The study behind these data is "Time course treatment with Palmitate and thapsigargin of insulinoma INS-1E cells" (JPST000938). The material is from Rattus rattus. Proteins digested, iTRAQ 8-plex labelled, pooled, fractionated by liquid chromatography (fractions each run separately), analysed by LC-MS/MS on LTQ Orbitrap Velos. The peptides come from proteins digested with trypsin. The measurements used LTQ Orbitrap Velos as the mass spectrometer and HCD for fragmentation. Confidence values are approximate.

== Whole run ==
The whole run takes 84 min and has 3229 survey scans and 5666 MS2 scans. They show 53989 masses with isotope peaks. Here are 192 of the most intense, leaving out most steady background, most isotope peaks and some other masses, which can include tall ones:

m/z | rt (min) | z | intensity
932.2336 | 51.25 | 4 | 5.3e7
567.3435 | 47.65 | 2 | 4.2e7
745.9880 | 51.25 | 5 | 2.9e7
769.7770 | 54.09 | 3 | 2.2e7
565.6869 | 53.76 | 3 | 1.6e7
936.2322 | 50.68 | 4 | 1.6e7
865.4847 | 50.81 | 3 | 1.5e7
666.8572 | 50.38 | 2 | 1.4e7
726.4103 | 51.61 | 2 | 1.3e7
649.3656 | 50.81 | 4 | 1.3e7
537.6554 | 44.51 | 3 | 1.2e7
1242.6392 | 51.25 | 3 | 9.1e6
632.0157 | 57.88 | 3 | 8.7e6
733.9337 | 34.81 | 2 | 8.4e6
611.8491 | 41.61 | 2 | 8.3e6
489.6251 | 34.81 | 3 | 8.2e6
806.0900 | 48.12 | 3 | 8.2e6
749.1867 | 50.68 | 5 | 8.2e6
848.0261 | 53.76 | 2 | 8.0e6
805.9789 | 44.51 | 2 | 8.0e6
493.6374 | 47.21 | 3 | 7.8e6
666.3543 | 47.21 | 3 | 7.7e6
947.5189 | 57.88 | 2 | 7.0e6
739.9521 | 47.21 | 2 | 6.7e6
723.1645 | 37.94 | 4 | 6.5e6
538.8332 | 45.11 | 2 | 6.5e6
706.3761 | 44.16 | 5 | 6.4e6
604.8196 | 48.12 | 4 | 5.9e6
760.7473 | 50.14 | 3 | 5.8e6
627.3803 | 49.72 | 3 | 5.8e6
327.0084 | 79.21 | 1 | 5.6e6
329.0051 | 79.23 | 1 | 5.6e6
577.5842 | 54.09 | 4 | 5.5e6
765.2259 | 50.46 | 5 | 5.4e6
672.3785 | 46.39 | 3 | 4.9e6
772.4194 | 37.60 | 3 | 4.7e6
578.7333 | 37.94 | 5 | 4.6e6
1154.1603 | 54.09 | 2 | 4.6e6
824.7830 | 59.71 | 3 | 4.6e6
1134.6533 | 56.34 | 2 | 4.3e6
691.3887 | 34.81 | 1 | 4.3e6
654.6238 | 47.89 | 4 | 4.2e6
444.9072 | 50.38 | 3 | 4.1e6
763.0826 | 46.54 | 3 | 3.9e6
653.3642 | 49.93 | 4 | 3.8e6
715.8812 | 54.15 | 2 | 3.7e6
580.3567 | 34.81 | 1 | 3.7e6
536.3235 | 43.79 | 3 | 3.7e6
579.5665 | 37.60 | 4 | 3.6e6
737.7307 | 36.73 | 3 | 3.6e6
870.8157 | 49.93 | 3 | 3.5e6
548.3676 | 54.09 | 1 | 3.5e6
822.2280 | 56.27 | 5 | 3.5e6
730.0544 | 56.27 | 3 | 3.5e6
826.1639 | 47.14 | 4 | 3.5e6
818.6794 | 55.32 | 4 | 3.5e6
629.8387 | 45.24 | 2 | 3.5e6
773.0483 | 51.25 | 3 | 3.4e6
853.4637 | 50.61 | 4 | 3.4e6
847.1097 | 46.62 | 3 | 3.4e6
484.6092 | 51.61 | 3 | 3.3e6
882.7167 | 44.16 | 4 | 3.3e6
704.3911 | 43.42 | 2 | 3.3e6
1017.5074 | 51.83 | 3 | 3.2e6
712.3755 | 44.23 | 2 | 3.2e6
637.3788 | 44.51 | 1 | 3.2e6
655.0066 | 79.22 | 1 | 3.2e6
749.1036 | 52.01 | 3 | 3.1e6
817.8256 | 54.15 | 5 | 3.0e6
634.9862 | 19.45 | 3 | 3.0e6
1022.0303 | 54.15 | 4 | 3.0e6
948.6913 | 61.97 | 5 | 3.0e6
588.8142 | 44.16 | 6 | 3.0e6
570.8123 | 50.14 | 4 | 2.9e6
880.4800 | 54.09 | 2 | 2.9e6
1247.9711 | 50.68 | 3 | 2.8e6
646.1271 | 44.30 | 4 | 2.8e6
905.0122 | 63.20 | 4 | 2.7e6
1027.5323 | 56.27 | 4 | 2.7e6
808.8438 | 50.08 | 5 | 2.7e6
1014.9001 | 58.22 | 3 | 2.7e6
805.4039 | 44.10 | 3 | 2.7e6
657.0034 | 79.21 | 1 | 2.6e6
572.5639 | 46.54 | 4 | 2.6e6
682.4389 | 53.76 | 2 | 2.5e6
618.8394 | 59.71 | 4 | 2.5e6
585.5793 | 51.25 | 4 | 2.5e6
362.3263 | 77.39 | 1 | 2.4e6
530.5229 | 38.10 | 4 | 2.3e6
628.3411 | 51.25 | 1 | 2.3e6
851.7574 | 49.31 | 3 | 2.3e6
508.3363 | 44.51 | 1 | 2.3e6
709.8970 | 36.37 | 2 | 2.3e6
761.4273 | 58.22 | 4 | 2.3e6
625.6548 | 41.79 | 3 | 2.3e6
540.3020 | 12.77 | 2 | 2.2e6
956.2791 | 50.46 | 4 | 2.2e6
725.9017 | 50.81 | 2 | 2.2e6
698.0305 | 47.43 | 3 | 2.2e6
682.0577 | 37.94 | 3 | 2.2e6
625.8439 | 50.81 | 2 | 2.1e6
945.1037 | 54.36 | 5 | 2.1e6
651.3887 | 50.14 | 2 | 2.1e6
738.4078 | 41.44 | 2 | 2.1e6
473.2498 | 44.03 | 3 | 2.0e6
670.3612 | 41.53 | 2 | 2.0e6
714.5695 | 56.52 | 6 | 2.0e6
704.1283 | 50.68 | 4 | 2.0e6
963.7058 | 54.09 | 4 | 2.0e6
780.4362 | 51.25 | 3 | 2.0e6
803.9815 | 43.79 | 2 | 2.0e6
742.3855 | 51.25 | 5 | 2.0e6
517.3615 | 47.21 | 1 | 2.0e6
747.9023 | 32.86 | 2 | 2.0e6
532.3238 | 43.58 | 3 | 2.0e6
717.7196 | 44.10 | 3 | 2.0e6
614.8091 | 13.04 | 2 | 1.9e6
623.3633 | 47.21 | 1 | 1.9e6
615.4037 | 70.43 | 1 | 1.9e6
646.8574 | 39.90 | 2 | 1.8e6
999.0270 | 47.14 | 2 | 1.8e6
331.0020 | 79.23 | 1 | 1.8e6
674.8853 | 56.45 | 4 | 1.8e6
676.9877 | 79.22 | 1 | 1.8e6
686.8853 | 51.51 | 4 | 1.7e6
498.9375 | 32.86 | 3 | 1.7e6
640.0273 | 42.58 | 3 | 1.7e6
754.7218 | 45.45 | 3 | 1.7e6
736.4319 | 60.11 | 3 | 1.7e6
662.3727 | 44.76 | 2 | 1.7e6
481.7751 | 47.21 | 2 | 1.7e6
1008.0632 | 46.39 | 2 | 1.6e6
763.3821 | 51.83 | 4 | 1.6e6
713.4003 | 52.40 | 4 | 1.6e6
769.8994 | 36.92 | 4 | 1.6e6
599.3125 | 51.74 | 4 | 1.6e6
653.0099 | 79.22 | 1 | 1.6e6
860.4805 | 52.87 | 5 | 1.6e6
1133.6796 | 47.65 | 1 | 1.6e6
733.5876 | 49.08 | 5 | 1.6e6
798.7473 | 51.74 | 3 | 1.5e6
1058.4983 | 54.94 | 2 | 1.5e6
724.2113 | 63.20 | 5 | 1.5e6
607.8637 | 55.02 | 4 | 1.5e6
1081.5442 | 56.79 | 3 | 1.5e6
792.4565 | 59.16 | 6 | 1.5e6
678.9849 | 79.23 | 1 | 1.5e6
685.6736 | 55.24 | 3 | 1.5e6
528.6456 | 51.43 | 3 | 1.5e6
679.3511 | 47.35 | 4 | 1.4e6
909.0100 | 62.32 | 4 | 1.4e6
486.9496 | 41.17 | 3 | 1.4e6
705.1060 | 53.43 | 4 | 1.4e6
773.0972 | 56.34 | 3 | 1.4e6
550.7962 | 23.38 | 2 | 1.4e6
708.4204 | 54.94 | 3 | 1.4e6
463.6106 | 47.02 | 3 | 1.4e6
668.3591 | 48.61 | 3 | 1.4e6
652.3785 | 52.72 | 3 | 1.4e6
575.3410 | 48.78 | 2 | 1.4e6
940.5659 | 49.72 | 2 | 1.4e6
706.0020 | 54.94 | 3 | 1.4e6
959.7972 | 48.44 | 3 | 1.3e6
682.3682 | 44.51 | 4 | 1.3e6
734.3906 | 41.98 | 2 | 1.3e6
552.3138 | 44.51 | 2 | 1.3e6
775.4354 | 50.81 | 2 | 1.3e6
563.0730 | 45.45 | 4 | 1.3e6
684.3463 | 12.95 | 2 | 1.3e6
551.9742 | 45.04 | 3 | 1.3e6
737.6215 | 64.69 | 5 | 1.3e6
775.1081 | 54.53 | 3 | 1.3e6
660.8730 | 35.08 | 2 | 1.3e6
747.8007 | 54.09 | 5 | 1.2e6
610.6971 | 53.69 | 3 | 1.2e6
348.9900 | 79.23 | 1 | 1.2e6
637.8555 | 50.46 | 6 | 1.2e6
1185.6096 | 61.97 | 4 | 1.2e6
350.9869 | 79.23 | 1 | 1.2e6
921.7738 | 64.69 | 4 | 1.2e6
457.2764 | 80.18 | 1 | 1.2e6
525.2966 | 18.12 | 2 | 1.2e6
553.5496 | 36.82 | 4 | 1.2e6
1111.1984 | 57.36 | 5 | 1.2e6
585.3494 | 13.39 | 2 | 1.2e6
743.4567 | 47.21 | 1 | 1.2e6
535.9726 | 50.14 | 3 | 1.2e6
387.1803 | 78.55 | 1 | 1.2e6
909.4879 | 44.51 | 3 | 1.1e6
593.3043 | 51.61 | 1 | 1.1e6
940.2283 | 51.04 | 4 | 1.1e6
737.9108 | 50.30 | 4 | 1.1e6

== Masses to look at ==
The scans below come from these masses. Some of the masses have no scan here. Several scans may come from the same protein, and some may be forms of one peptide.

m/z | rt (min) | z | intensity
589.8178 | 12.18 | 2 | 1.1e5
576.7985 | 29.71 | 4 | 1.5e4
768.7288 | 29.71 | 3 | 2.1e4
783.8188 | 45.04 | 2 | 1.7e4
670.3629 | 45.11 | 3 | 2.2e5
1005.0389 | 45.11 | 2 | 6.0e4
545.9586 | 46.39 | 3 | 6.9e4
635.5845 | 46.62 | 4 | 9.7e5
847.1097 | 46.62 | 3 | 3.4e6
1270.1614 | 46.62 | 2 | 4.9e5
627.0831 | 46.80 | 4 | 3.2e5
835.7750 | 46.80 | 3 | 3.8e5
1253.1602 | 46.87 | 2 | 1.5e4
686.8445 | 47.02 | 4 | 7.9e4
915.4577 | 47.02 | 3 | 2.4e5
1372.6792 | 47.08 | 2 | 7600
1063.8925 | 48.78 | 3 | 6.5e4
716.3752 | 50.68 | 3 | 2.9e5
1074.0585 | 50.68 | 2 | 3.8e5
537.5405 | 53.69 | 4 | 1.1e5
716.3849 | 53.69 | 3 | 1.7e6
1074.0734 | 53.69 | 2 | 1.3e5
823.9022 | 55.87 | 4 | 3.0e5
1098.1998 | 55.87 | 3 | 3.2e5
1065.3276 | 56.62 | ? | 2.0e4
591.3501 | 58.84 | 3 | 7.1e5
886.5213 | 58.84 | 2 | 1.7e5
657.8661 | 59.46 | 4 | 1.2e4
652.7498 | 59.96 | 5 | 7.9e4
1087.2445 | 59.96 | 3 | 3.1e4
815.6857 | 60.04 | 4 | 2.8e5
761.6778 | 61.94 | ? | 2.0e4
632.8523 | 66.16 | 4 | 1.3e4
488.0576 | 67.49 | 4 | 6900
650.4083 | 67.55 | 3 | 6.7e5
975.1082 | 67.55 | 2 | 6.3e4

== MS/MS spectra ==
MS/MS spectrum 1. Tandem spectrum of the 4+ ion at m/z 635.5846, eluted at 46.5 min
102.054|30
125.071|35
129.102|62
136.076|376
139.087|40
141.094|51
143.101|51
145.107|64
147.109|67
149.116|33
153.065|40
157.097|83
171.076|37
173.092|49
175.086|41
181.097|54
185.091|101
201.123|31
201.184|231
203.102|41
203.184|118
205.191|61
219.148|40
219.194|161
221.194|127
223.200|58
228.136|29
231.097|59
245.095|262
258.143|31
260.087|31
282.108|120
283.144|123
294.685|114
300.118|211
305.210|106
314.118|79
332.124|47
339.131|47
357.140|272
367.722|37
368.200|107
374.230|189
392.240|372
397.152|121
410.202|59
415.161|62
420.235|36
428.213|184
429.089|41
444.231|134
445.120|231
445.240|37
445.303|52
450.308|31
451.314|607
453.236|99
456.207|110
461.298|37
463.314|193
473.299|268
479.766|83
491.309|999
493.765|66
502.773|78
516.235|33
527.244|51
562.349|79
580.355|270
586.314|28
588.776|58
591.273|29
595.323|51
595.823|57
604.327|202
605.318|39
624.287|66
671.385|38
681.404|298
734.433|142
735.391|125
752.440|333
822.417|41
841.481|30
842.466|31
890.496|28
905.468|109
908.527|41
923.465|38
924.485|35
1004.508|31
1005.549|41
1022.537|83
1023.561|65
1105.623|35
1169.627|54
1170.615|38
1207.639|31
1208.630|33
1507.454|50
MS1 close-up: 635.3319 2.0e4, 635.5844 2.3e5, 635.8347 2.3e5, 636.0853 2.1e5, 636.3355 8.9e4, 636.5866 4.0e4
Possible sequences:
  [iTRAQ8plex]-SVPM[Oxidation]STVFYPSDGVATEK[iTRAQ8plex], probability 99%
Explained peaks: immonium E 102.054; GV-CO internal 129.102; immonium Y 136.076; GV internal 157.097; AT internal 173.092; PS internal 185.091; TV internal 201.123; TE-CO internal 203.102; GVA internal 228.136; TE internal 231.097; PM[Oxidation] internal 245.095; SDG internal 260.087; PSD-H2O internal 282.108; PSD internal 300.118; whole tag 305.210; PM[Oxidation]S-H2O internal 314.118; PM[Oxidation]S internal 332.124; PSDG internal 357.140; y4-H2O^2 367.722; b1 392.240; VFY internal 410.202; y1 451.314; PSDGV internal 456.207; a2 463.314; b2-H2O 473.299; b2 491.309; PSDGVA internal 527.244; y2-H2O 562.349; y2 580.355; y9-H2O^2 595.323; y9-H2O^2+i 595.823; y9^2 604.327; y3 681.404; y4-H2O 734.433; b4 735.391; y4 752.440; b5 822.417; b6-H2O 905.468; y6 908.527; b6 923.465; y7-H2O 1005.549; b7 1022.537; y7 1023.561; b8-CH4SO 1105.623; y9 1207.639; y9+i 1208.630

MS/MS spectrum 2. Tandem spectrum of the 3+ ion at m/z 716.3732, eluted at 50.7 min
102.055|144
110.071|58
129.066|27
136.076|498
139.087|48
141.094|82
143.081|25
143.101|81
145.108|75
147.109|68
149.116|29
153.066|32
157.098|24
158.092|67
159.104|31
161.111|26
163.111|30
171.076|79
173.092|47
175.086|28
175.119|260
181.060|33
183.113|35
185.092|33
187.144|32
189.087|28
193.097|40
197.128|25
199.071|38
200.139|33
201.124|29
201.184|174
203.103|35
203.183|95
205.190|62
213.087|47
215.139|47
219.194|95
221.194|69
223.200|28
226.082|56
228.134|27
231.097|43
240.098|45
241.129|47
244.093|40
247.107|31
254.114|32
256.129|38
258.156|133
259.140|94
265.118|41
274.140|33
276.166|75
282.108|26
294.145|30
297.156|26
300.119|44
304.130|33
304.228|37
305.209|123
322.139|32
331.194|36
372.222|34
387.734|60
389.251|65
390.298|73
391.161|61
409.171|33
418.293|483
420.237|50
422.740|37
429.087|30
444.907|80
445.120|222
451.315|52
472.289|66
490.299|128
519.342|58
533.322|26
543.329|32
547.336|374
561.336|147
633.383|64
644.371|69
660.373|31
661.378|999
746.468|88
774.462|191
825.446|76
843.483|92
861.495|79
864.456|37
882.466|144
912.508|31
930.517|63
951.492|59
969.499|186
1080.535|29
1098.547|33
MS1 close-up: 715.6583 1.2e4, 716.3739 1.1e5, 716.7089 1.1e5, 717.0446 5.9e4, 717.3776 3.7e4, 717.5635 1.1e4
Possible sequences:
  [iTRAQ8plex]-LENLSSTESGYTATLTR, probability 99%
Explained peaks: immonium E 102.055; immonium Y 136.076; y1-NH3 158.092; ST-H2O internal 171.076; TA internal 173.092; y1 175.119; LS-H2O internal 183.113; TL-CO internal 187.144; ST internal 189.087; TL-H2O internal 197.128; NL-CO internal 200.139; LS internal 201.124; TE-CO internal 203.103; TE-H2O internal 213.087; TL internal 215.139; EN-H2O internal 226.082; NL internal 228.134; TE internal 231.097; EN internal 244.093; YT-H2O internal 247.107; TAT-H2O internal 256.129; y2-H2O 258.156; y2-NH3 259.140; YT internal 265.118; TAT internal 274.140; y2 276.166; GYT-H2O internal 304.130; whole tag 305.209; GYT internal 322.139; y3-NH3 372.222; y3 389.251; a1 390.298; SGYT internal 409.171; b1 418.293; y4-H2O 472.289; y4 490.299; a2 519.342; y5-H2O 543.329; b2 547.336; y5 561.336; a3 633.383; b3 661.378; a4 746.468; b4 774.462; y7 825.446; b5-H2O 843.483; b5 861.495; y8-H2O 864.456; y8 882.466; b6-H2O 930.517; y9-H2O 951.492; y9 969.499; y10-H2O 1080.535; y10 1098.547

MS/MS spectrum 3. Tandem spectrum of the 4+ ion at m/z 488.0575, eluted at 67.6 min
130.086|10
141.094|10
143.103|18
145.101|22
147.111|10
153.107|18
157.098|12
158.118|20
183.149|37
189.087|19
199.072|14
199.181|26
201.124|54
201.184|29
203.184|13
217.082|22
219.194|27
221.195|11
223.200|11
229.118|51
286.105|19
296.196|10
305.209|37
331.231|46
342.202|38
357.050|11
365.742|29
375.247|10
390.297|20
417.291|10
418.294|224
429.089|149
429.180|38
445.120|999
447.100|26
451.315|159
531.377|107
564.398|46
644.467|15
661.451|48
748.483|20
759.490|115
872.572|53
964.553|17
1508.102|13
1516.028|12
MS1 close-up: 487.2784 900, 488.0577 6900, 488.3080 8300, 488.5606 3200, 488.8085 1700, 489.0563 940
Possible sequences:
  [iTRAQ8plex]-IILDLISESPIK[iTRAQ8plex], probability 99%
Explained peaks: whole tag 305.209; y3^2 331.231; ILD internal 342.202; y4-H2O^2 365.742; a1 390.297; b1 418.294; y1 451.315; b2 531.377; y2 564.398; b3 644.467; y3 661.451; y4 748.483; b4 759.490; b5 872.572; y6 964.553

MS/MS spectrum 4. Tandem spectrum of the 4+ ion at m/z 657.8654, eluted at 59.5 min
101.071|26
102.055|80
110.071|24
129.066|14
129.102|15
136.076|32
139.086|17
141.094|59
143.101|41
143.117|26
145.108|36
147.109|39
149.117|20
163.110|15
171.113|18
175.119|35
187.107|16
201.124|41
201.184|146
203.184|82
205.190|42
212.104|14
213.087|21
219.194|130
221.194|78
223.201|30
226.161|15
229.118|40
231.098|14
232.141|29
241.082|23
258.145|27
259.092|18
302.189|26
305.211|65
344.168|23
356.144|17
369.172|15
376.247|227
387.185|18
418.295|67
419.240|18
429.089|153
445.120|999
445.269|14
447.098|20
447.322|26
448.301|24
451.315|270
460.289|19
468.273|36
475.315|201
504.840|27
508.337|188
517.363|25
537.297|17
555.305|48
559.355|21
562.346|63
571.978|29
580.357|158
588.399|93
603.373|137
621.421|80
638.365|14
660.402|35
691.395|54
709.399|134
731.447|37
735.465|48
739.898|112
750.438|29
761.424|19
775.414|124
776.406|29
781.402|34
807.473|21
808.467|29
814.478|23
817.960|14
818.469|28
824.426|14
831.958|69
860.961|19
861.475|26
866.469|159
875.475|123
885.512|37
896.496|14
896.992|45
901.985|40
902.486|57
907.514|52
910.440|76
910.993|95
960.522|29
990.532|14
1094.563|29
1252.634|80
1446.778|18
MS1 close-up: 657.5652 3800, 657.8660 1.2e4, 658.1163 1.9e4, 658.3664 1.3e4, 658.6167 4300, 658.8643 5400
Possible sequences:
  [iTRAQ8plex]-AVQFGTGELRDAISAVEEK[iTRAQ8plex], probability 99%
Explained peaks: immonium Q 101.071; immonium E 102.055; y1^2 226.161; SAV internal 258.145; whole tag 305.211; b1 376.247; DAIS internal 387.185; a2 447.322; y1 451.315; b2 475.315; y12^3 555.305; y2-H2O 562.346; y2 580.357; b3 603.373; y3-H2O 691.395; y3 709.399; b11^2 739.898; b4 750.438; b12^2 775.414; y4 808.467; b13^2 831.958; y13^2 860.961; y13^2+i 861.475; b14-H2O^2 866.469; b14^2 875.475; b15-H2O^2 901.985; b15-NH3^2 902.486; b15^2 910.993; b16^2 960.522; b8 1094.563
Likely also present: [iTRAQ8plex]-YSPEEIAM[Oxidation]ATVTALR, 3+, precursor 658.02. Ions: y1 175.119; y4 460.289; y5 559.355; y6 660.402; y7 731.447; b4 781.402; b5 910.440

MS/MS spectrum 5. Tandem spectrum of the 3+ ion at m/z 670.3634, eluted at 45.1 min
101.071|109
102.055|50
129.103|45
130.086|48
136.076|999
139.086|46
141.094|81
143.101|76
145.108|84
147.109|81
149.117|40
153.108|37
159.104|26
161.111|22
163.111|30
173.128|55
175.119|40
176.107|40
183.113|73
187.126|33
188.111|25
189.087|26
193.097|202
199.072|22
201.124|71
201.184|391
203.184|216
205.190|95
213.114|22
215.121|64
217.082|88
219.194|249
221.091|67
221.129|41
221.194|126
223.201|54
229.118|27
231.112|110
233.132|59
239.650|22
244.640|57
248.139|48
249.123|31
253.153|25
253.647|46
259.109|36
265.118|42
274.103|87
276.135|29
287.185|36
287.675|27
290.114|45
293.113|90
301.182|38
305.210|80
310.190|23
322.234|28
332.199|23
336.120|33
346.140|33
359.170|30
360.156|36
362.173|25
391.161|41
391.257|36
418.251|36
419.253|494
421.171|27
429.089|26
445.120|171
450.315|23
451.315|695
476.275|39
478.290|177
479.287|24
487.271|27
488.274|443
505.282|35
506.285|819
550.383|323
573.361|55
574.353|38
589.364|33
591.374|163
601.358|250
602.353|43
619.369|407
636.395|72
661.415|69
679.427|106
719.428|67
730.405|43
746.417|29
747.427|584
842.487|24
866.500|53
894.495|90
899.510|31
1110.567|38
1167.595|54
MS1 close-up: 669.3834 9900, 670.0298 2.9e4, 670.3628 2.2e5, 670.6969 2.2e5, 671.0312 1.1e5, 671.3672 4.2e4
Possible sequences:
  [iTRAQ8plex]-NSIQFTDGYEVK[iTRAQ8plex], probability 99%
Explained peaks: immonium Q 101.071; immonium E 102.055; immonium Y 136.076; SI-CO internal 173.128; SI-H2O internal 183.113; TD-CO internal 189.087; GY-CO internal 193.097; TD-H2O internal 199.072; SI internal 201.124; TD internal 217.082; GY internal 221.091; FT-CO internal 221.129; EV internal 229.118; FT-H2O internal 231.112; QF-CO internal 248.139; FT internal 249.123; YE-CO internal 265.118; TDG internal 274.103; QF internal 276.135; YE internal 293.113; whole tag 305.210; DGY internal 336.120; a1 391.257; b1 419.253; FTDG internal 421.171; y1 451.315; a2 478.290; a2+i 479.287; b2-H2O 488.274; b2 506.285; y2 550.383; a3 591.374; b3-H2O 601.358; b3-H2O+i 602.353; b3 619.369; y3-H2O 661.415; y3 679.427; a4 719.428; b4-NH3 730.405; b4 747.427; y4 842.487; a5 866.500; b5 894.495; y5 899.510; b7 1110.567; b8 1167.595

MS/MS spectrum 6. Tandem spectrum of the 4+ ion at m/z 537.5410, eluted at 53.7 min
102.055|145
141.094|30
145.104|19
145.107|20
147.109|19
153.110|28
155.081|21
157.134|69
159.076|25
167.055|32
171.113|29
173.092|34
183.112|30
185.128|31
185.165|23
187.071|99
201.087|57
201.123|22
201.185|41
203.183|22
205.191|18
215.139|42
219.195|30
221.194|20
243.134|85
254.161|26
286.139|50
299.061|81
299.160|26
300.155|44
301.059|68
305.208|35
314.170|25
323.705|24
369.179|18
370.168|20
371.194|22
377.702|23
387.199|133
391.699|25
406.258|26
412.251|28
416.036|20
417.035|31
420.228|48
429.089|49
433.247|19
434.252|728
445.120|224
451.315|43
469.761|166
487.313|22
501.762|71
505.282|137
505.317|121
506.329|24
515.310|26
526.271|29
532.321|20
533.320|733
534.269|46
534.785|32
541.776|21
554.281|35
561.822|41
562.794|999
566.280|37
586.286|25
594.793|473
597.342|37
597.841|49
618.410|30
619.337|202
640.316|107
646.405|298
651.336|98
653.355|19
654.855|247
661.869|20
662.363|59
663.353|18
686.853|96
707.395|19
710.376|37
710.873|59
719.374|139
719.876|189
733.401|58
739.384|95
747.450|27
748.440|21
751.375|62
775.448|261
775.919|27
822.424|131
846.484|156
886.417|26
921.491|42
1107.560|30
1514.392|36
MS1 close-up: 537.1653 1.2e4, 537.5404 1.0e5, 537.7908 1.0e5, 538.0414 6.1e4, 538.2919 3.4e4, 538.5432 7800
Possible sequences:
  [iTRAQ8plex]-EVLEALGEVM[Oxidation]VNRPRD, probability 99%
Explained peaks: immonium E 102.055; AL-CO internal 157.134; GE-CO internal 159.076; LG internal 171.113; EA-CO internal 173.092; AL internal 185.128; GE internal 187.071; EA internal 201.087; LE-CO internal 215.139; LE internal 243.134; RP internal 254.161; GEV internal 286.139; LGE internal 300.155; whole tag 305.208; LEA internal 314.170; y3-NH3 370.168; EALG internal 371.194; y3 387.199; a1 406.258; b1 434.252; y8-CH4SO^2 469.761; y8^2 501.762; b2-H2O 515.310; y4-NH3 526.271; b2 533.320; y10-CH4SO^2 562.794; y9^2 566.280; y10-NH3^2 586.286; y10^2 594.793; a3 618.410; y11-CH4SO^2 619.337; y5-NH3 640.316; b3 646.405; y11^2 651.336; y12-CH4SO^2 654.855; y12^2 686.853; y13-CH4SO^2 719.374; y13-CH4SO^2+i 719.876; y6-NH3 739.384; a4 747.450; y13^2 751.375; b4 775.448; b5 846.484; y7-NH3 886.417

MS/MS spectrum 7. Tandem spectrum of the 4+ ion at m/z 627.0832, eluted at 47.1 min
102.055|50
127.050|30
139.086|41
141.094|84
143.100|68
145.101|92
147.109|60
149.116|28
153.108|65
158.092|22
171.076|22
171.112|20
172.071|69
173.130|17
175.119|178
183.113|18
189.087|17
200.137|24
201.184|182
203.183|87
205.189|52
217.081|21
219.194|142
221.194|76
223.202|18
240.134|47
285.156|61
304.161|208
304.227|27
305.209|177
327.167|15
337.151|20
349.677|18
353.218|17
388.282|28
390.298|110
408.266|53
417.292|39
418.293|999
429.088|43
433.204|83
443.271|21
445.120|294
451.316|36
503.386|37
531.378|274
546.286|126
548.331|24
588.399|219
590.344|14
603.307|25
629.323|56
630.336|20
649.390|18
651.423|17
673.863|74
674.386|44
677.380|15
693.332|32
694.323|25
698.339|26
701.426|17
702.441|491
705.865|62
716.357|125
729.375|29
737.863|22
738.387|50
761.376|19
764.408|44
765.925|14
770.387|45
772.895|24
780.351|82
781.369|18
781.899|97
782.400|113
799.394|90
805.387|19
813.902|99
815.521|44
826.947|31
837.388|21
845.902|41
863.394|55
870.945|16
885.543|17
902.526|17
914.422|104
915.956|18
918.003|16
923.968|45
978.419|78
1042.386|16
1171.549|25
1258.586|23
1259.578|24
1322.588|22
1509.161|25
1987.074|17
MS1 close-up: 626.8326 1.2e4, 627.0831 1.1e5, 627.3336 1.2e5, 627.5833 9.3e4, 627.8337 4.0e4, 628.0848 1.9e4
Possible sequences:
  [iTRAQ8plex]-LIGNLSEK[iTRAQ8plex]DM[Oxidation]SM[Oxidation]LEER, probability 99%
Explained peaks: immonium E 102.055; y1-NH3 158.092; IG internal 171.112; GN internal 172.071; y1 175.119; SE-CO internal 189.087; SE internal 217.081; IGN internal 285.156; y2 304.161; whole tag 305.209; a1 390.298; b1 418.293; y3 433.204; a2 503.386; b2 531.378; y4 546.286; K[iTRAQ8plex]D internal 548.331; b3 588.399; y5-CH4SO 629.323; y5-CH4SO+i 630.336; EK[iTRAQ8plex]D internal 677.380; y5 693.332; b4 702.441; y9-CH4SO^2 705.865; y6-CH4SO 716.357; y9^2 737.863; SEK[iTRAQ8plex]D internal 764.408; y6 780.351; K[iTRAQ8plex]DM[Oxidation]S internal 782.400; y11-CH4SO^2 813.902; b5 815.521; y11-NH3^2 837.388; y11^2 845.902; y7-CH4SO 863.394; b6-NH3 885.543; y8-CH4SO 978.419; y8 1042.386

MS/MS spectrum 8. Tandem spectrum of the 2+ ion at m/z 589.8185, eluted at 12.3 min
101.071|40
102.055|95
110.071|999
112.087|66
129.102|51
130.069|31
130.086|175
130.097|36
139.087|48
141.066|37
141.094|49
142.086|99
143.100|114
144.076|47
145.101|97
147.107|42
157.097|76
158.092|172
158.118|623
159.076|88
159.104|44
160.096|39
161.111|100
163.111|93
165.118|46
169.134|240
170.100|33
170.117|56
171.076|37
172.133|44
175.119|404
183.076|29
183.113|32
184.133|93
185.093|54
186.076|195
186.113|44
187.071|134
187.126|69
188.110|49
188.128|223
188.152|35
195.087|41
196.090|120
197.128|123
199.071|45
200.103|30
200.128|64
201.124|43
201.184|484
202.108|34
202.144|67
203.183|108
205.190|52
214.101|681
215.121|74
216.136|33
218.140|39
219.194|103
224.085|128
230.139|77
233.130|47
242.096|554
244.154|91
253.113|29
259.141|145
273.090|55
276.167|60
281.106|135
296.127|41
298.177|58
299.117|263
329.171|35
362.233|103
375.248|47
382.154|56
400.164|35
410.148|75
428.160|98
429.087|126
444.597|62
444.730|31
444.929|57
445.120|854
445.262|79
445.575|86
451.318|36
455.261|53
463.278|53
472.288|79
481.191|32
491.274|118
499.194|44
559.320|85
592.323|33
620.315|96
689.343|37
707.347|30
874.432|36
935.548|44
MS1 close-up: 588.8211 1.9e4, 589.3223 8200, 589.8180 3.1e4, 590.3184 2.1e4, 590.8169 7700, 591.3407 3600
Possible sequences:
  [iTRAQ8plex]-GEESPVTR, probability 90%
Explained peaks: immonium E 102.055; immonium R-NH3 112.087; y1-NH3 158.092; y1 175.119; y2-NH3 259.141; y2 276.167; b1 362.233; y4-NH3 455.261; a2 463.278; y4 472.288; b2 491.274; y5 559.320; a3 592.323; b3 620.315; b4-H2O 689.343; b4 707.347

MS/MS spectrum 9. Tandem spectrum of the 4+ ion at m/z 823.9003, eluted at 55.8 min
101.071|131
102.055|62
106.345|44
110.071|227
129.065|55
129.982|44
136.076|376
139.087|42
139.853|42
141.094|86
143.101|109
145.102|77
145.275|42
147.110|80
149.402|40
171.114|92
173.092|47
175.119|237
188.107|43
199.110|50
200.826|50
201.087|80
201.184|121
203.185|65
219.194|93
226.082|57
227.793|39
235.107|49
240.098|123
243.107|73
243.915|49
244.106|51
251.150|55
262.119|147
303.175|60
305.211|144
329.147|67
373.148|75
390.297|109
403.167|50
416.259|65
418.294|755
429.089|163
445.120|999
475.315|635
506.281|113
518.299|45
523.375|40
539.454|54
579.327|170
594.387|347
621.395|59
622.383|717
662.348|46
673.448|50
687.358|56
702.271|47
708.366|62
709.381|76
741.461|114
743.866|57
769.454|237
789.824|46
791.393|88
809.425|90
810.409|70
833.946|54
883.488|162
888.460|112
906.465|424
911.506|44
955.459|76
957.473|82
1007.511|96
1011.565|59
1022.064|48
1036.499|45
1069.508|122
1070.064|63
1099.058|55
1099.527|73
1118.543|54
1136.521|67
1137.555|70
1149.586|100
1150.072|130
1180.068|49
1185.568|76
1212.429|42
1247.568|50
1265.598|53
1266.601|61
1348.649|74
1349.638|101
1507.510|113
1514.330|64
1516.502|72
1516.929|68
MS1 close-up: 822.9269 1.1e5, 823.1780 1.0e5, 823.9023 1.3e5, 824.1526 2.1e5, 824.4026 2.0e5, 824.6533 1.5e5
Possible sequences:
  [iTRAQ8plex]-IGFFNQQYAEQLHM[Oxidation]EETPTEYLQR, probability 99%
Explained peaks: immonium Q 101.071; immonium E 102.055; immonium H 110.071; immonium Y 136.076; TP-CO internal 171.114; AE-CO internal 173.092; y1 175.119; TP internal 199.110; AE internal 201.087; YA internal 235.107; NQ internal 243.107; LH internal 251.150; FN internal 262.119; y2 303.175; whole tag 305.211; AEQ internal 329.147; a1 390.297; y3 416.259; b1 418.294; b2 475.315; y4 579.327; a3 594.387; b3 622.383; y5 708.366; a4 741.461; b4 769.454; y6-H2O 791.393; y6 809.425; b5 883.488; y7-H2O 888.460; y7 906.465; y8 1007.511; b6 1011.565; y9-H2O 1118.543; b17-NH3^2 1185.568; y10-H2O 1247.568; y10 1265.598; y10+i 1266.601; b20-H2O^2 1348.649

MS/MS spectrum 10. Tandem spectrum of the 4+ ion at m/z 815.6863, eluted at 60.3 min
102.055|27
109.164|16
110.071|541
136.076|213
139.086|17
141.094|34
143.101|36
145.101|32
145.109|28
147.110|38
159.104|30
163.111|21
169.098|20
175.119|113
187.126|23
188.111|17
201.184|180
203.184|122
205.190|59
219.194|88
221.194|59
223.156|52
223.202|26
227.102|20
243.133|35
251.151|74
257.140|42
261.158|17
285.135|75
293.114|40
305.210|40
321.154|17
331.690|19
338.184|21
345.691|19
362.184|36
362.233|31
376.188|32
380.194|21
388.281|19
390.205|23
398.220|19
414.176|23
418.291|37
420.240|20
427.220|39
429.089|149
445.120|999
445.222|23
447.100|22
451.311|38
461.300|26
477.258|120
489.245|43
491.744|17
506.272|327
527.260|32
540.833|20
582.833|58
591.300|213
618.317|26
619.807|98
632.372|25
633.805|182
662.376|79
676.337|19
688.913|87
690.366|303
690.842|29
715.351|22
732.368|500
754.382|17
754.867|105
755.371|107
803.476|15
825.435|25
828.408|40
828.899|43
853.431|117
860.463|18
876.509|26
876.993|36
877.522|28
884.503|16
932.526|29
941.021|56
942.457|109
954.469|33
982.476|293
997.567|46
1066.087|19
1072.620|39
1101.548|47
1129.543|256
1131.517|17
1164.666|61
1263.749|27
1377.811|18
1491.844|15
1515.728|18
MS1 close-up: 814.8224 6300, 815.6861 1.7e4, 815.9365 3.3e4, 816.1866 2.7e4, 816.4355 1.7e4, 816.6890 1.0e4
Possible sequences:
  [iTRAQ8plex]-GDNVYEFHLEFLDLVK[iTRAQ8plex]PEPAYR, probability 99%
Explained peaks: immonium E 102.055; immonium H 110.071; immonium Y 136.076; PA internal 169.098; y1 175.119; HL-CO internal 223.156; PE internal 227.102; LE internal 243.133; HL internal 251.151; FH-CO internal 257.140; FL internal 261.158; FH internal 285.135; YE internal 293.114; whole tag 305.210; y2-NH3 321.154; y2 338.184; HLE-H2O internal 362.184; b1 362.233; FLD internal 376.188; HLE internal 380.194; LEF internal 390.205; FHL internal 398.220; EFH internal 414.176; b2 477.258; y4-NH3 489.245; y4 506.272; EFHL internal 527.260; y7^2 582.833; b3 591.300; y8^2 632.372; b8^2 633.805; a4 662.376; y9^2 688.913; b4 690.366; y6-NH3 715.351; y6 732.368; b10^2 754.867; b10^2+i 755.371; a5 825.435; b11^2 828.408; b11^2+i 828.899; b5 853.431; y12^2 876.509; y13^2 941.021; b13^2 942.457; a6 954.469; b6 982.476; y14^2 997.567; y15^2 1066.087; a7 1101.548; b7 1129.543; y7 1164.666; y8 1263.749; y10 1491.844

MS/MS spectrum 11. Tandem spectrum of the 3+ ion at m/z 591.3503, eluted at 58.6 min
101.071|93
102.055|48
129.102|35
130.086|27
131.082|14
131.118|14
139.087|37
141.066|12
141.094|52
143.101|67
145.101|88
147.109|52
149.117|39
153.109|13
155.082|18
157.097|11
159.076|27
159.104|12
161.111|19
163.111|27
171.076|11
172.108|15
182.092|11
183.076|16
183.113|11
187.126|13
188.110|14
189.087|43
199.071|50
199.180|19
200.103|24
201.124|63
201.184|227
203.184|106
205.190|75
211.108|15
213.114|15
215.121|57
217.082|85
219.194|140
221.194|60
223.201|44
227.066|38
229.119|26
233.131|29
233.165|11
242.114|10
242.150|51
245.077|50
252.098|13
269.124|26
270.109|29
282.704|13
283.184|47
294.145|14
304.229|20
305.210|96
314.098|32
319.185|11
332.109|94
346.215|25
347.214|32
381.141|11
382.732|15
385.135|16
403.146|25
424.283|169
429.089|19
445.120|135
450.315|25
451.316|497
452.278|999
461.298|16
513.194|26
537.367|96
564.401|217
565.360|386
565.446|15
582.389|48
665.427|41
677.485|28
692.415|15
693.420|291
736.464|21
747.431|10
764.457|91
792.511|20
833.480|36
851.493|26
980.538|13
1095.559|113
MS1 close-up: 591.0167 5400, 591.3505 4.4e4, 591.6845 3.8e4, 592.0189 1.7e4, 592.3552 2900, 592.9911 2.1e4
Possible sequences:
  [iTRAQ8plex]-FIQASEDLLK[iTRAQ8plex], probability 99%
Explained peaks: immonium Q 101.071; immonium E 102.055; AS-CO internal 131.082; AS-H2O internal 141.066; AS internal 159.076; QA-CO internal 172.108; SE-CO internal 189.087; SE-H2O internal 199.071; QA internal 200.103; DL-CO internal 201.124; SE internal 217.082; ED-H2O internal 227.066; DL internal 229.119; IQ internal 242.150; ED internal 245.077; y2^2 282.704; whole tag 305.210; SED-H2O internal 314.098; SED internal 332.109; ASED internal 403.146; a1 424.283; y1 451.316; b1 452.278; a2 537.367; y2 564.401; b2 565.360; a3 665.427; y3 677.485; b3 693.420; a4 736.464; b4-NH3 747.431; b4 764.457; y4 792.511; b5-H2O 833.480; b5 851.493; b6 980.538; b7 1095.559

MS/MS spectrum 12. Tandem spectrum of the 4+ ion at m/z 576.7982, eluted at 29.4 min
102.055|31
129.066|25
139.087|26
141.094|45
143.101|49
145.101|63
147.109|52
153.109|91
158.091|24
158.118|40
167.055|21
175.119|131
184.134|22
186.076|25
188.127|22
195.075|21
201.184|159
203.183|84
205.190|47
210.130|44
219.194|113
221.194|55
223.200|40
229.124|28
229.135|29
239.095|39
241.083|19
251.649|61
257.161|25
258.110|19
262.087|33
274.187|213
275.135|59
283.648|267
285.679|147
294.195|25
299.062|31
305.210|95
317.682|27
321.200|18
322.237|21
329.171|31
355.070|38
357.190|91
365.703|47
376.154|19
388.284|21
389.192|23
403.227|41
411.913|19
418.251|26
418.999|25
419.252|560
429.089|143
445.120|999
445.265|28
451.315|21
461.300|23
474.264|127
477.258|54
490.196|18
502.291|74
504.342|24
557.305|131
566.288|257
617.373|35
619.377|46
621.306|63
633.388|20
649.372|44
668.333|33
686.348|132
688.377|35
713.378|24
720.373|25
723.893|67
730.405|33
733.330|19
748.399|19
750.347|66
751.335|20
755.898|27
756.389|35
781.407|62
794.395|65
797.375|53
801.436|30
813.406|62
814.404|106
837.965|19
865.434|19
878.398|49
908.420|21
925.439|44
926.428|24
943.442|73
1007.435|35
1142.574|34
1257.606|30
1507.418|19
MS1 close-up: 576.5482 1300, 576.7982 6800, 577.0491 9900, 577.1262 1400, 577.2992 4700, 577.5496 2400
Possible sequences:
  [iTRAQ8plex]-NM[Oxidation]LDAK[iTRAQ8plex]EQEM[Oxidation]AEVR, probability 99%
Explained peaks: immonium E 102.055; y1-NH3 158.091; y1 175.119; y4-NH3^2 229.124; y2-NH3 257.161; y2 274.187; whole tag 305.210; M[Oxidation]LD internal 376.154; y3 403.227; b1 419.252; y4 474.264; b2-CH4SO 502.291; y5-CH4SO 557.305; b2 566.288; DAK[iTRAQ8plex] internal 619.377; y5 621.306; AK[iTRAQ8plex]E internal 633.388; b6^2 649.372; y6-CH4SO 686.348; y9-CH4SO^2 688.377; y9^2 720.373; y10-CH4SO^2 723.893; b4-CH4SO 730.405; y6 750.347; y10^2 755.898; y10^2+i 756.389; y11-CH4SO^2 781.407; b4 794.395; b5-CH4SO 801.436; y11^2 813.406; y7-CH4SO 814.404; b5 865.434; y7 878.398; y8-CH4SO 943.442; y8 1007.435

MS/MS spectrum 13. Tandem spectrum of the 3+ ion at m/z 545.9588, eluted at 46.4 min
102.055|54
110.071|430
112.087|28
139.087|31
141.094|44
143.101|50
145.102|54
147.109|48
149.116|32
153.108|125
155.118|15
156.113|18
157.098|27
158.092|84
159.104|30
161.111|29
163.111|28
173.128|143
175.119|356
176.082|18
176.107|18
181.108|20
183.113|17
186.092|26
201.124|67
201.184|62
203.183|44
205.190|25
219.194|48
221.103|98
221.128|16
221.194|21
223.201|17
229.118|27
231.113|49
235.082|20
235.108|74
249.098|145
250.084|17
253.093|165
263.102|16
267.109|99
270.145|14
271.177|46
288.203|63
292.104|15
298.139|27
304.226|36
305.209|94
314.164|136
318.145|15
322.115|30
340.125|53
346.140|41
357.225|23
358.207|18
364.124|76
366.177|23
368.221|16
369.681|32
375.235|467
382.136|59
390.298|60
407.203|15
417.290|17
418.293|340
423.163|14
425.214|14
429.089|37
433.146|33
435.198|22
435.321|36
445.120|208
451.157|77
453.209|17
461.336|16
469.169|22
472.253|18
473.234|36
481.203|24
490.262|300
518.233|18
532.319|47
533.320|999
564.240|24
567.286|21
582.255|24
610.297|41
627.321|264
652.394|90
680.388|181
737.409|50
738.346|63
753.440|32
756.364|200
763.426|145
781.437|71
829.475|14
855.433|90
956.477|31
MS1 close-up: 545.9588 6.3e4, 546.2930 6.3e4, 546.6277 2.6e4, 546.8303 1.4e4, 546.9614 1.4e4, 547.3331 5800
Possible sequences:
  [iTRAQ8plex]-LDFTVEHDSLR, probability 99%
Explained peaks: immonium E 102.055; immonium H 110.071; immonium R-NH3 112.087; y1-NH3 158.092; TV-CO internal 173.128; y1 175.119; TV-H2O internal 183.113; TV internal 201.124; VE internal 229.118; DF-CO internal 235.108; EH-H2O internal 249.098; HD internal 253.093; DF internal 263.102; EH internal 267.109; y2-NH3 271.177; y2 288.203; whole tag 305.209; y5^2 314.164; HDS-H2O internal 322.115; HDS internal 340.125; y3-H2O 357.225; y3-NH3 358.207; EHD-H2O internal 364.124; VEH internal 366.177; y6-H2O^2 369.681; y3 375.235; EHD internal 382.136; a1 390.298; b1 418.293; HDSL internal 453.209; EHDS internal 469.169; y4-H2O 472.253; y4-NH3 473.234; VEHD internal 481.203; y4 490.262; b2 533.320; y5-NH3 610.297; y5 627.321; a3 652.394; b3 680.388; y6-H2O 738.346; a4 753.440; y6 756.364; b4-H2O 763.426; b4 781.437; y7 855.433; y8 956.477

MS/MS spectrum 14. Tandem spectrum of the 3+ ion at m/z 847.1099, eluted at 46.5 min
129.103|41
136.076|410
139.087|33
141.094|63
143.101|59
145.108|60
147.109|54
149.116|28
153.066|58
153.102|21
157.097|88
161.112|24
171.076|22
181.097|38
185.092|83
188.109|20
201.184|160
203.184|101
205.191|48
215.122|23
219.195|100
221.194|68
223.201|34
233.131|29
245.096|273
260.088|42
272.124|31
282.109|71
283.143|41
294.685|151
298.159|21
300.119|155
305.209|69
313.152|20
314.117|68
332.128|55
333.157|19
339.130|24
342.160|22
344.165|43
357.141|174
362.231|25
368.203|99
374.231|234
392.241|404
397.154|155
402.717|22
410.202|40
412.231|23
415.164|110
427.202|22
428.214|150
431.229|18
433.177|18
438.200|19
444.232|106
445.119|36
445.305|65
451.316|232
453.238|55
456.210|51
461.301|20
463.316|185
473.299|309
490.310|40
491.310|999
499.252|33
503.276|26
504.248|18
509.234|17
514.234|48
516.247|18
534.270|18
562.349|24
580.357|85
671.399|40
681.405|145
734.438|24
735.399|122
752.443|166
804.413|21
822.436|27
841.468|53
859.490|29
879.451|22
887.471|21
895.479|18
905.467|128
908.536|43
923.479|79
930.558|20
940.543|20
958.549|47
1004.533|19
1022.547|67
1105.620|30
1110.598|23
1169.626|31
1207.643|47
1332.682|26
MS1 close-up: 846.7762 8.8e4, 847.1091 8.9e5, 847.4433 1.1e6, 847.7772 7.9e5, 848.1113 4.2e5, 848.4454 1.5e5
The same neutral mass as scan 1, at another charge and at about the same time. Shared peaks include scan 1's b6, b7, y1, y2, y3, y4, y6 and y9.
Possible sequences:
  [iTRAQ8plex]-SVPM[Oxidation]STVFYPSDGVATEK[iTRAQ8plex], probability 99%
Explained peaks: GV-CO internal 129.103; immonium Y 136.076; GV internal 157.097; PS internal 185.092; PM[Oxidation] internal 245.096; SDG internal 260.088; DGV internal 272.124; PSD-H2O internal 282.109; PSD internal 300.119; whole tag 305.209; PM[Oxidation]S-H2O internal 314.117; PM[Oxidation]S internal 332.128; VPM[Oxidation] internal 344.165; PSDG internal 357.141; b1 392.241; VFY internal 410.202; PM[Oxidation]ST internal 433.177; y1 451.316; PSDGV internal 456.210; a2 463.316; b2-H2O 473.299; b2 491.310; y7-H2O^2 503.276; y2-H2O 562.349; y2 580.357; b4-CH4SO 671.399; y3 681.405; y4-H2O 734.438; b4 735.399; y4 752.443; b5-H2O 804.413; b5 822.436; b6-CH4SO 859.490; a6 895.479; b6-H2O 905.467; y6 908.536; b6 923.479; b7-CH4SO 958.549; b7-H2O 1004.533; b7 1022.547; b8-CH4SO 1105.620; y8 1110.598; b8 1169.626; y9 1207.643; b9 1332.682

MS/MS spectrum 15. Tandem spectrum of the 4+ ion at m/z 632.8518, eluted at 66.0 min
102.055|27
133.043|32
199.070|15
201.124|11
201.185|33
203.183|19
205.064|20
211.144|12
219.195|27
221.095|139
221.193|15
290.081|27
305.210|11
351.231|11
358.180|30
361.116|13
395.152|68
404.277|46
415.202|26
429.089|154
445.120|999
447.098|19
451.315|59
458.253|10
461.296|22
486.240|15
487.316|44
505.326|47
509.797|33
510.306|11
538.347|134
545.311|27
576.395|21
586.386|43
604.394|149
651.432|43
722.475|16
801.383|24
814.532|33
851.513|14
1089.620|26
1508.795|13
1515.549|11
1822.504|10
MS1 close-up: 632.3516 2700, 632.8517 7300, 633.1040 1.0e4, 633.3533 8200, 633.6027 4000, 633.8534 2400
Possible sequences:
  [iTRAQ8plex]-VTVPLM[Oxidation]GAISDLC[Carbamidomethyl]EALSK[iTRAQ8plex], probability 99%
Explained peaks: immonium E 102.055; immonium C(cam) 133.043; whole tag 305.210; PLM[Oxidation] internal 358.180; C[Carbamidomethyl]EA internal 361.116; b1 404.277; PLM[Oxidation]G internal 415.202; y1 451.315; PLM[Oxidation]GA internal 486.240; b2-H2O 487.316; b2 505.326; y2 538.347; a3 576.395; b3-H2O 586.386; b3 604.394; y3 651.432; y4 722.475; b5 814.532; y5 851.513; b8 1089.620

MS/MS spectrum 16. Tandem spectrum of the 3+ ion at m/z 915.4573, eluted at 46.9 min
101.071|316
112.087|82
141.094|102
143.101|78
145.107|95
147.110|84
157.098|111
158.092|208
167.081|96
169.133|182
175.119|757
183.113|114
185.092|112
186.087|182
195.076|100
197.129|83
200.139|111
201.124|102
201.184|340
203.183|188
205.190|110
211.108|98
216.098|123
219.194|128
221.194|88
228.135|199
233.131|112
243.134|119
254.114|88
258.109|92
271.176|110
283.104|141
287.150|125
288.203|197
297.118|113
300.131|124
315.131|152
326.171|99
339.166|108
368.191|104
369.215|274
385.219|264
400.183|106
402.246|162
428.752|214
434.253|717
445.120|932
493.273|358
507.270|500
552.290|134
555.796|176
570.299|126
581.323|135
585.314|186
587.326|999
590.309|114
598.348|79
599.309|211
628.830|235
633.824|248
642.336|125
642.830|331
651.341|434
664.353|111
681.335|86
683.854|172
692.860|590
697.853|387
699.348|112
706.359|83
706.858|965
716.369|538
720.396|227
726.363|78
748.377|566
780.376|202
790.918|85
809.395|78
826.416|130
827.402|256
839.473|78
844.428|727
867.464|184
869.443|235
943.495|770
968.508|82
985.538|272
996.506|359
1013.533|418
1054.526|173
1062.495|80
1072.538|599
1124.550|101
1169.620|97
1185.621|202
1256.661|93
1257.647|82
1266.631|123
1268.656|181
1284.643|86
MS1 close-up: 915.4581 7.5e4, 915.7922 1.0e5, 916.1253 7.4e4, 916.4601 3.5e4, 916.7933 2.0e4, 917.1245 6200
Possible sequences:
  [iTRAQ8plex]-EFRFEPSSQM[Oxidation]IEVQEGQNLR, probability 99%
Explained peaks: immonium Q 101.071; immonium R-NH3 112.087; PS-CO internal 157.098; y1-NH3 158.092; PS-H2O internal 167.081; y1 175.119; PS internal 185.092; GQ internal 186.087; VQ-CO internal 200.139; SQ internal 216.098; VQ internal 228.135; IE internal 243.134; QE internal 258.109; y2-NH3 271.176; y2 288.203; QEG-H2O internal 297.118; GQN internal 300.131; QEG internal 315.131; b3^2 369.215; y3-NH3 385.219; PSSQ internal 400.183; y3 402.246; b1 434.253; b5^2 507.270; b6^2 555.796; y5-NH3 570.299; b2 581.323; y5 587.326; b7-H2O^2 590.309; b7^2 599.309; b8-H2O^2 633.824; b8^2 642.830; b9-H2O^2 697.853; y6-NH3 699.348; b9^2 706.858; y6 716.369; b3-NH3 720.396; b10^2 780.376; y7-H2O 826.416; y7-NH3 827.402; y7 844.428; b4-NH3 867.464; y8 943.495; a5 985.538; b5-NH3 996.506; b5 1013.533; y9-H2O 1054.526; y9 1072.538; y10 1185.621; a8 1256.661; a8+i 1257.647; b8-H2O 1266.631; y11-CH4SO 1268.656; b8 1284.643

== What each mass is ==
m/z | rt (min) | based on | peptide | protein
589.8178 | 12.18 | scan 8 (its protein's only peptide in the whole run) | [iTRAQ8plex]-GEESPVTR | Unc45a (rests on one peptide)
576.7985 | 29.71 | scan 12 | [iTRAQ8plex]-NM[Oxidation]LDAK[iTRAQ8plex]EQEM[Oxidation]AEVR | Lmnb2
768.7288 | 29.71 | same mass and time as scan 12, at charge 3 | [iTRAQ8plex]-NM[Oxidation]LDAK[iTRAQ8plex]EQEM[Oxidation]AEVR | Lmnb2
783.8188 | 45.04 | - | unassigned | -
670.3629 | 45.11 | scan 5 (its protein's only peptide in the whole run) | [iTRAQ8plex]-NSIQFTDGYEVK[iTRAQ8plex] | Rps6ka3 (rests on one peptide)
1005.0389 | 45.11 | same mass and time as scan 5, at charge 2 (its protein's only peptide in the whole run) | [iTRAQ8plex]-NSIQFTDGYEVK[iTRAQ8plex] | Rps6ka3 (rests on one peptide)
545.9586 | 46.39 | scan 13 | [iTRAQ8plex]-LDFTVEHDSLR | Nomo1
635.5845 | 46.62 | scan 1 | [iTRAQ8plex]-SVPM[Oxidation]STVFYPSDGVATEK[iTRAQ8plex] | Tkt
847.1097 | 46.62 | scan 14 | [iTRAQ8plex]-SVPM[Oxidation]STVFYPSDGVATEK[iTRAQ8plex] | Tkt
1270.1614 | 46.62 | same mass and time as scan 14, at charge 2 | [iTRAQ8plex]-SVPM[Oxidation]STVFYPSDGVATEK[iTRAQ8plex] | Tkt
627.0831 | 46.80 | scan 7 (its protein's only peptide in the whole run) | [iTRAQ8plex]-LIGNLSEK[iTRAQ8plex]DM[Oxidation]SM[Oxidation]LEER | Ckap5 (rests on one peptide)
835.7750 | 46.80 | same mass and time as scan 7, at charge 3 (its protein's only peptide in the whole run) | [iTRAQ8plex]-LIGNLSEK[iTRAQ8plex]DM[Oxidation]SM[Oxidation]LEER | Ckap5 (rests on one peptide)
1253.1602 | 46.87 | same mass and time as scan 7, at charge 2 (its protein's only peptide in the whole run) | [iTRAQ8plex]-LIGNLSEK[iTRAQ8plex]DM[Oxidation]SM[Oxidation]LEER | Ckap5 (rests on one peptide)
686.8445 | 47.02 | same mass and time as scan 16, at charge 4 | [iTRAQ8plex]-EFRFEPSSQM[Oxidation]IEVQEGQNLR | Nomo1
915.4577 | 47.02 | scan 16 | [iTRAQ8plex]-EFRFEPSSQM[Oxidation]IEVQEGQNLR | Nomo1
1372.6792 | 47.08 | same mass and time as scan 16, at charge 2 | [iTRAQ8plex]-EFRFEPSSQM[Oxidation]IEVQEGQNLR | Nomo1
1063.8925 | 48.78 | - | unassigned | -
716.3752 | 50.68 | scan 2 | [iTRAQ8plex]-LENLSSTESGYTATLTR | Gaa
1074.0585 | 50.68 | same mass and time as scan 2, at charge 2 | [iTRAQ8plex]-LENLSSTESGYTATLTR | Gaa
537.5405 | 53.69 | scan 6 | [iTRAQ8plex]-EVLEALGEVM[Oxidation]VNRPRD | Abcf1
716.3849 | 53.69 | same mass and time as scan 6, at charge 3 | [iTRAQ8plex]-EVLEALGEVM[Oxidation]VNRPRD | Abcf1
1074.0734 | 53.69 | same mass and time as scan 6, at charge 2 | [iTRAQ8plex]-EVLEALGEVM[Oxidation]VNRPRD | Abcf1
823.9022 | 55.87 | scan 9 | [iTRAQ8plex]-IGFFNQQYAEQLHM[Oxidation]EETPTEYLQR | Abcf1
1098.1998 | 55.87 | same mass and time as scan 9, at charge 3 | [iTRAQ8plex]-IGFFNQQYAEQLHM[Oxidation]EETPTEYLQR | Abcf1
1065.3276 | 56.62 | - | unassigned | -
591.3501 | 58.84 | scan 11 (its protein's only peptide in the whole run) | [iTRAQ8plex]-FIQASEDLLK[iTRAQ8plex] | Nme1 (rests on one peptide)
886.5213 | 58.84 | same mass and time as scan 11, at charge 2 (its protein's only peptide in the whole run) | [iTRAQ8plex]-FIQASEDLLK[iTRAQ8plex] | Nme1 (rests on one peptide)
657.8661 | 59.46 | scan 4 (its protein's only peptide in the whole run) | [iTRAQ8plex]-AVQFGTGELRDAISAVEEK[iTRAQ8plex] | Kifbp (rests on one peptide)
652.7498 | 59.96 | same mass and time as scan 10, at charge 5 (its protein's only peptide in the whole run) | [iTRAQ8plex]-GDNVYEFHLEFLDLVK[iTRAQ8plex]PEPAYR | Hacd3 (rests on one peptide)
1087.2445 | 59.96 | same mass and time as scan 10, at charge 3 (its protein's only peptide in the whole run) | [iTRAQ8plex]-GDNVYEFHLEFLDLVK[iTRAQ8plex]PEPAYR | Hacd3 (rests on one peptide)
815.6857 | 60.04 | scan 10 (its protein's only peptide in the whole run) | [iTRAQ8plex]-GDNVYEFHLEFLDLVK[iTRAQ8plex]PEPAYR | Hacd3 (rests on one peptide)
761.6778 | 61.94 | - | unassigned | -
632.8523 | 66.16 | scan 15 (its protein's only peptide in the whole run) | [iTRAQ8plex]-VTVPLM[Oxidation]GAISDLC[Carbamidomethyl]EALSK[iTRAQ8plex] | Usp4 (rests on one peptide)
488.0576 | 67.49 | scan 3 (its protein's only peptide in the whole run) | [iTRAQ8plex]-IILDLISESPIK[iTRAQ8plex] | Hnrnpk (rests on one peptide)
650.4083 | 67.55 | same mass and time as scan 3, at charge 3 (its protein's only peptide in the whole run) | [iTRAQ8plex]-IILDLISESPIK[iTRAQ8plex] | Hnrnpk (rests on one peptide)
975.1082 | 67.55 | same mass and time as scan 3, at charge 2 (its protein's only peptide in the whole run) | [iTRAQ8plex]-IILDLISESPIK[iTRAQ8plex] | Hnrnpk (rests on one peptide)

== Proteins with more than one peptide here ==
- Scans 6 and 9: 2 peptides of ATP-binding cassette sub-family F member 1 (Abcf1, Q6MG08, Rattus norvegicus). These scans cover residues 684-707 and 824-839 of its 839 residues.
- Scans 13 and 16: 2 peptides of Nodal modulator 1 (Nomo1, D3ZSA9, Rattus norvegicus). These scans cover residues 301-311 and 924-943 of its 1230 residues.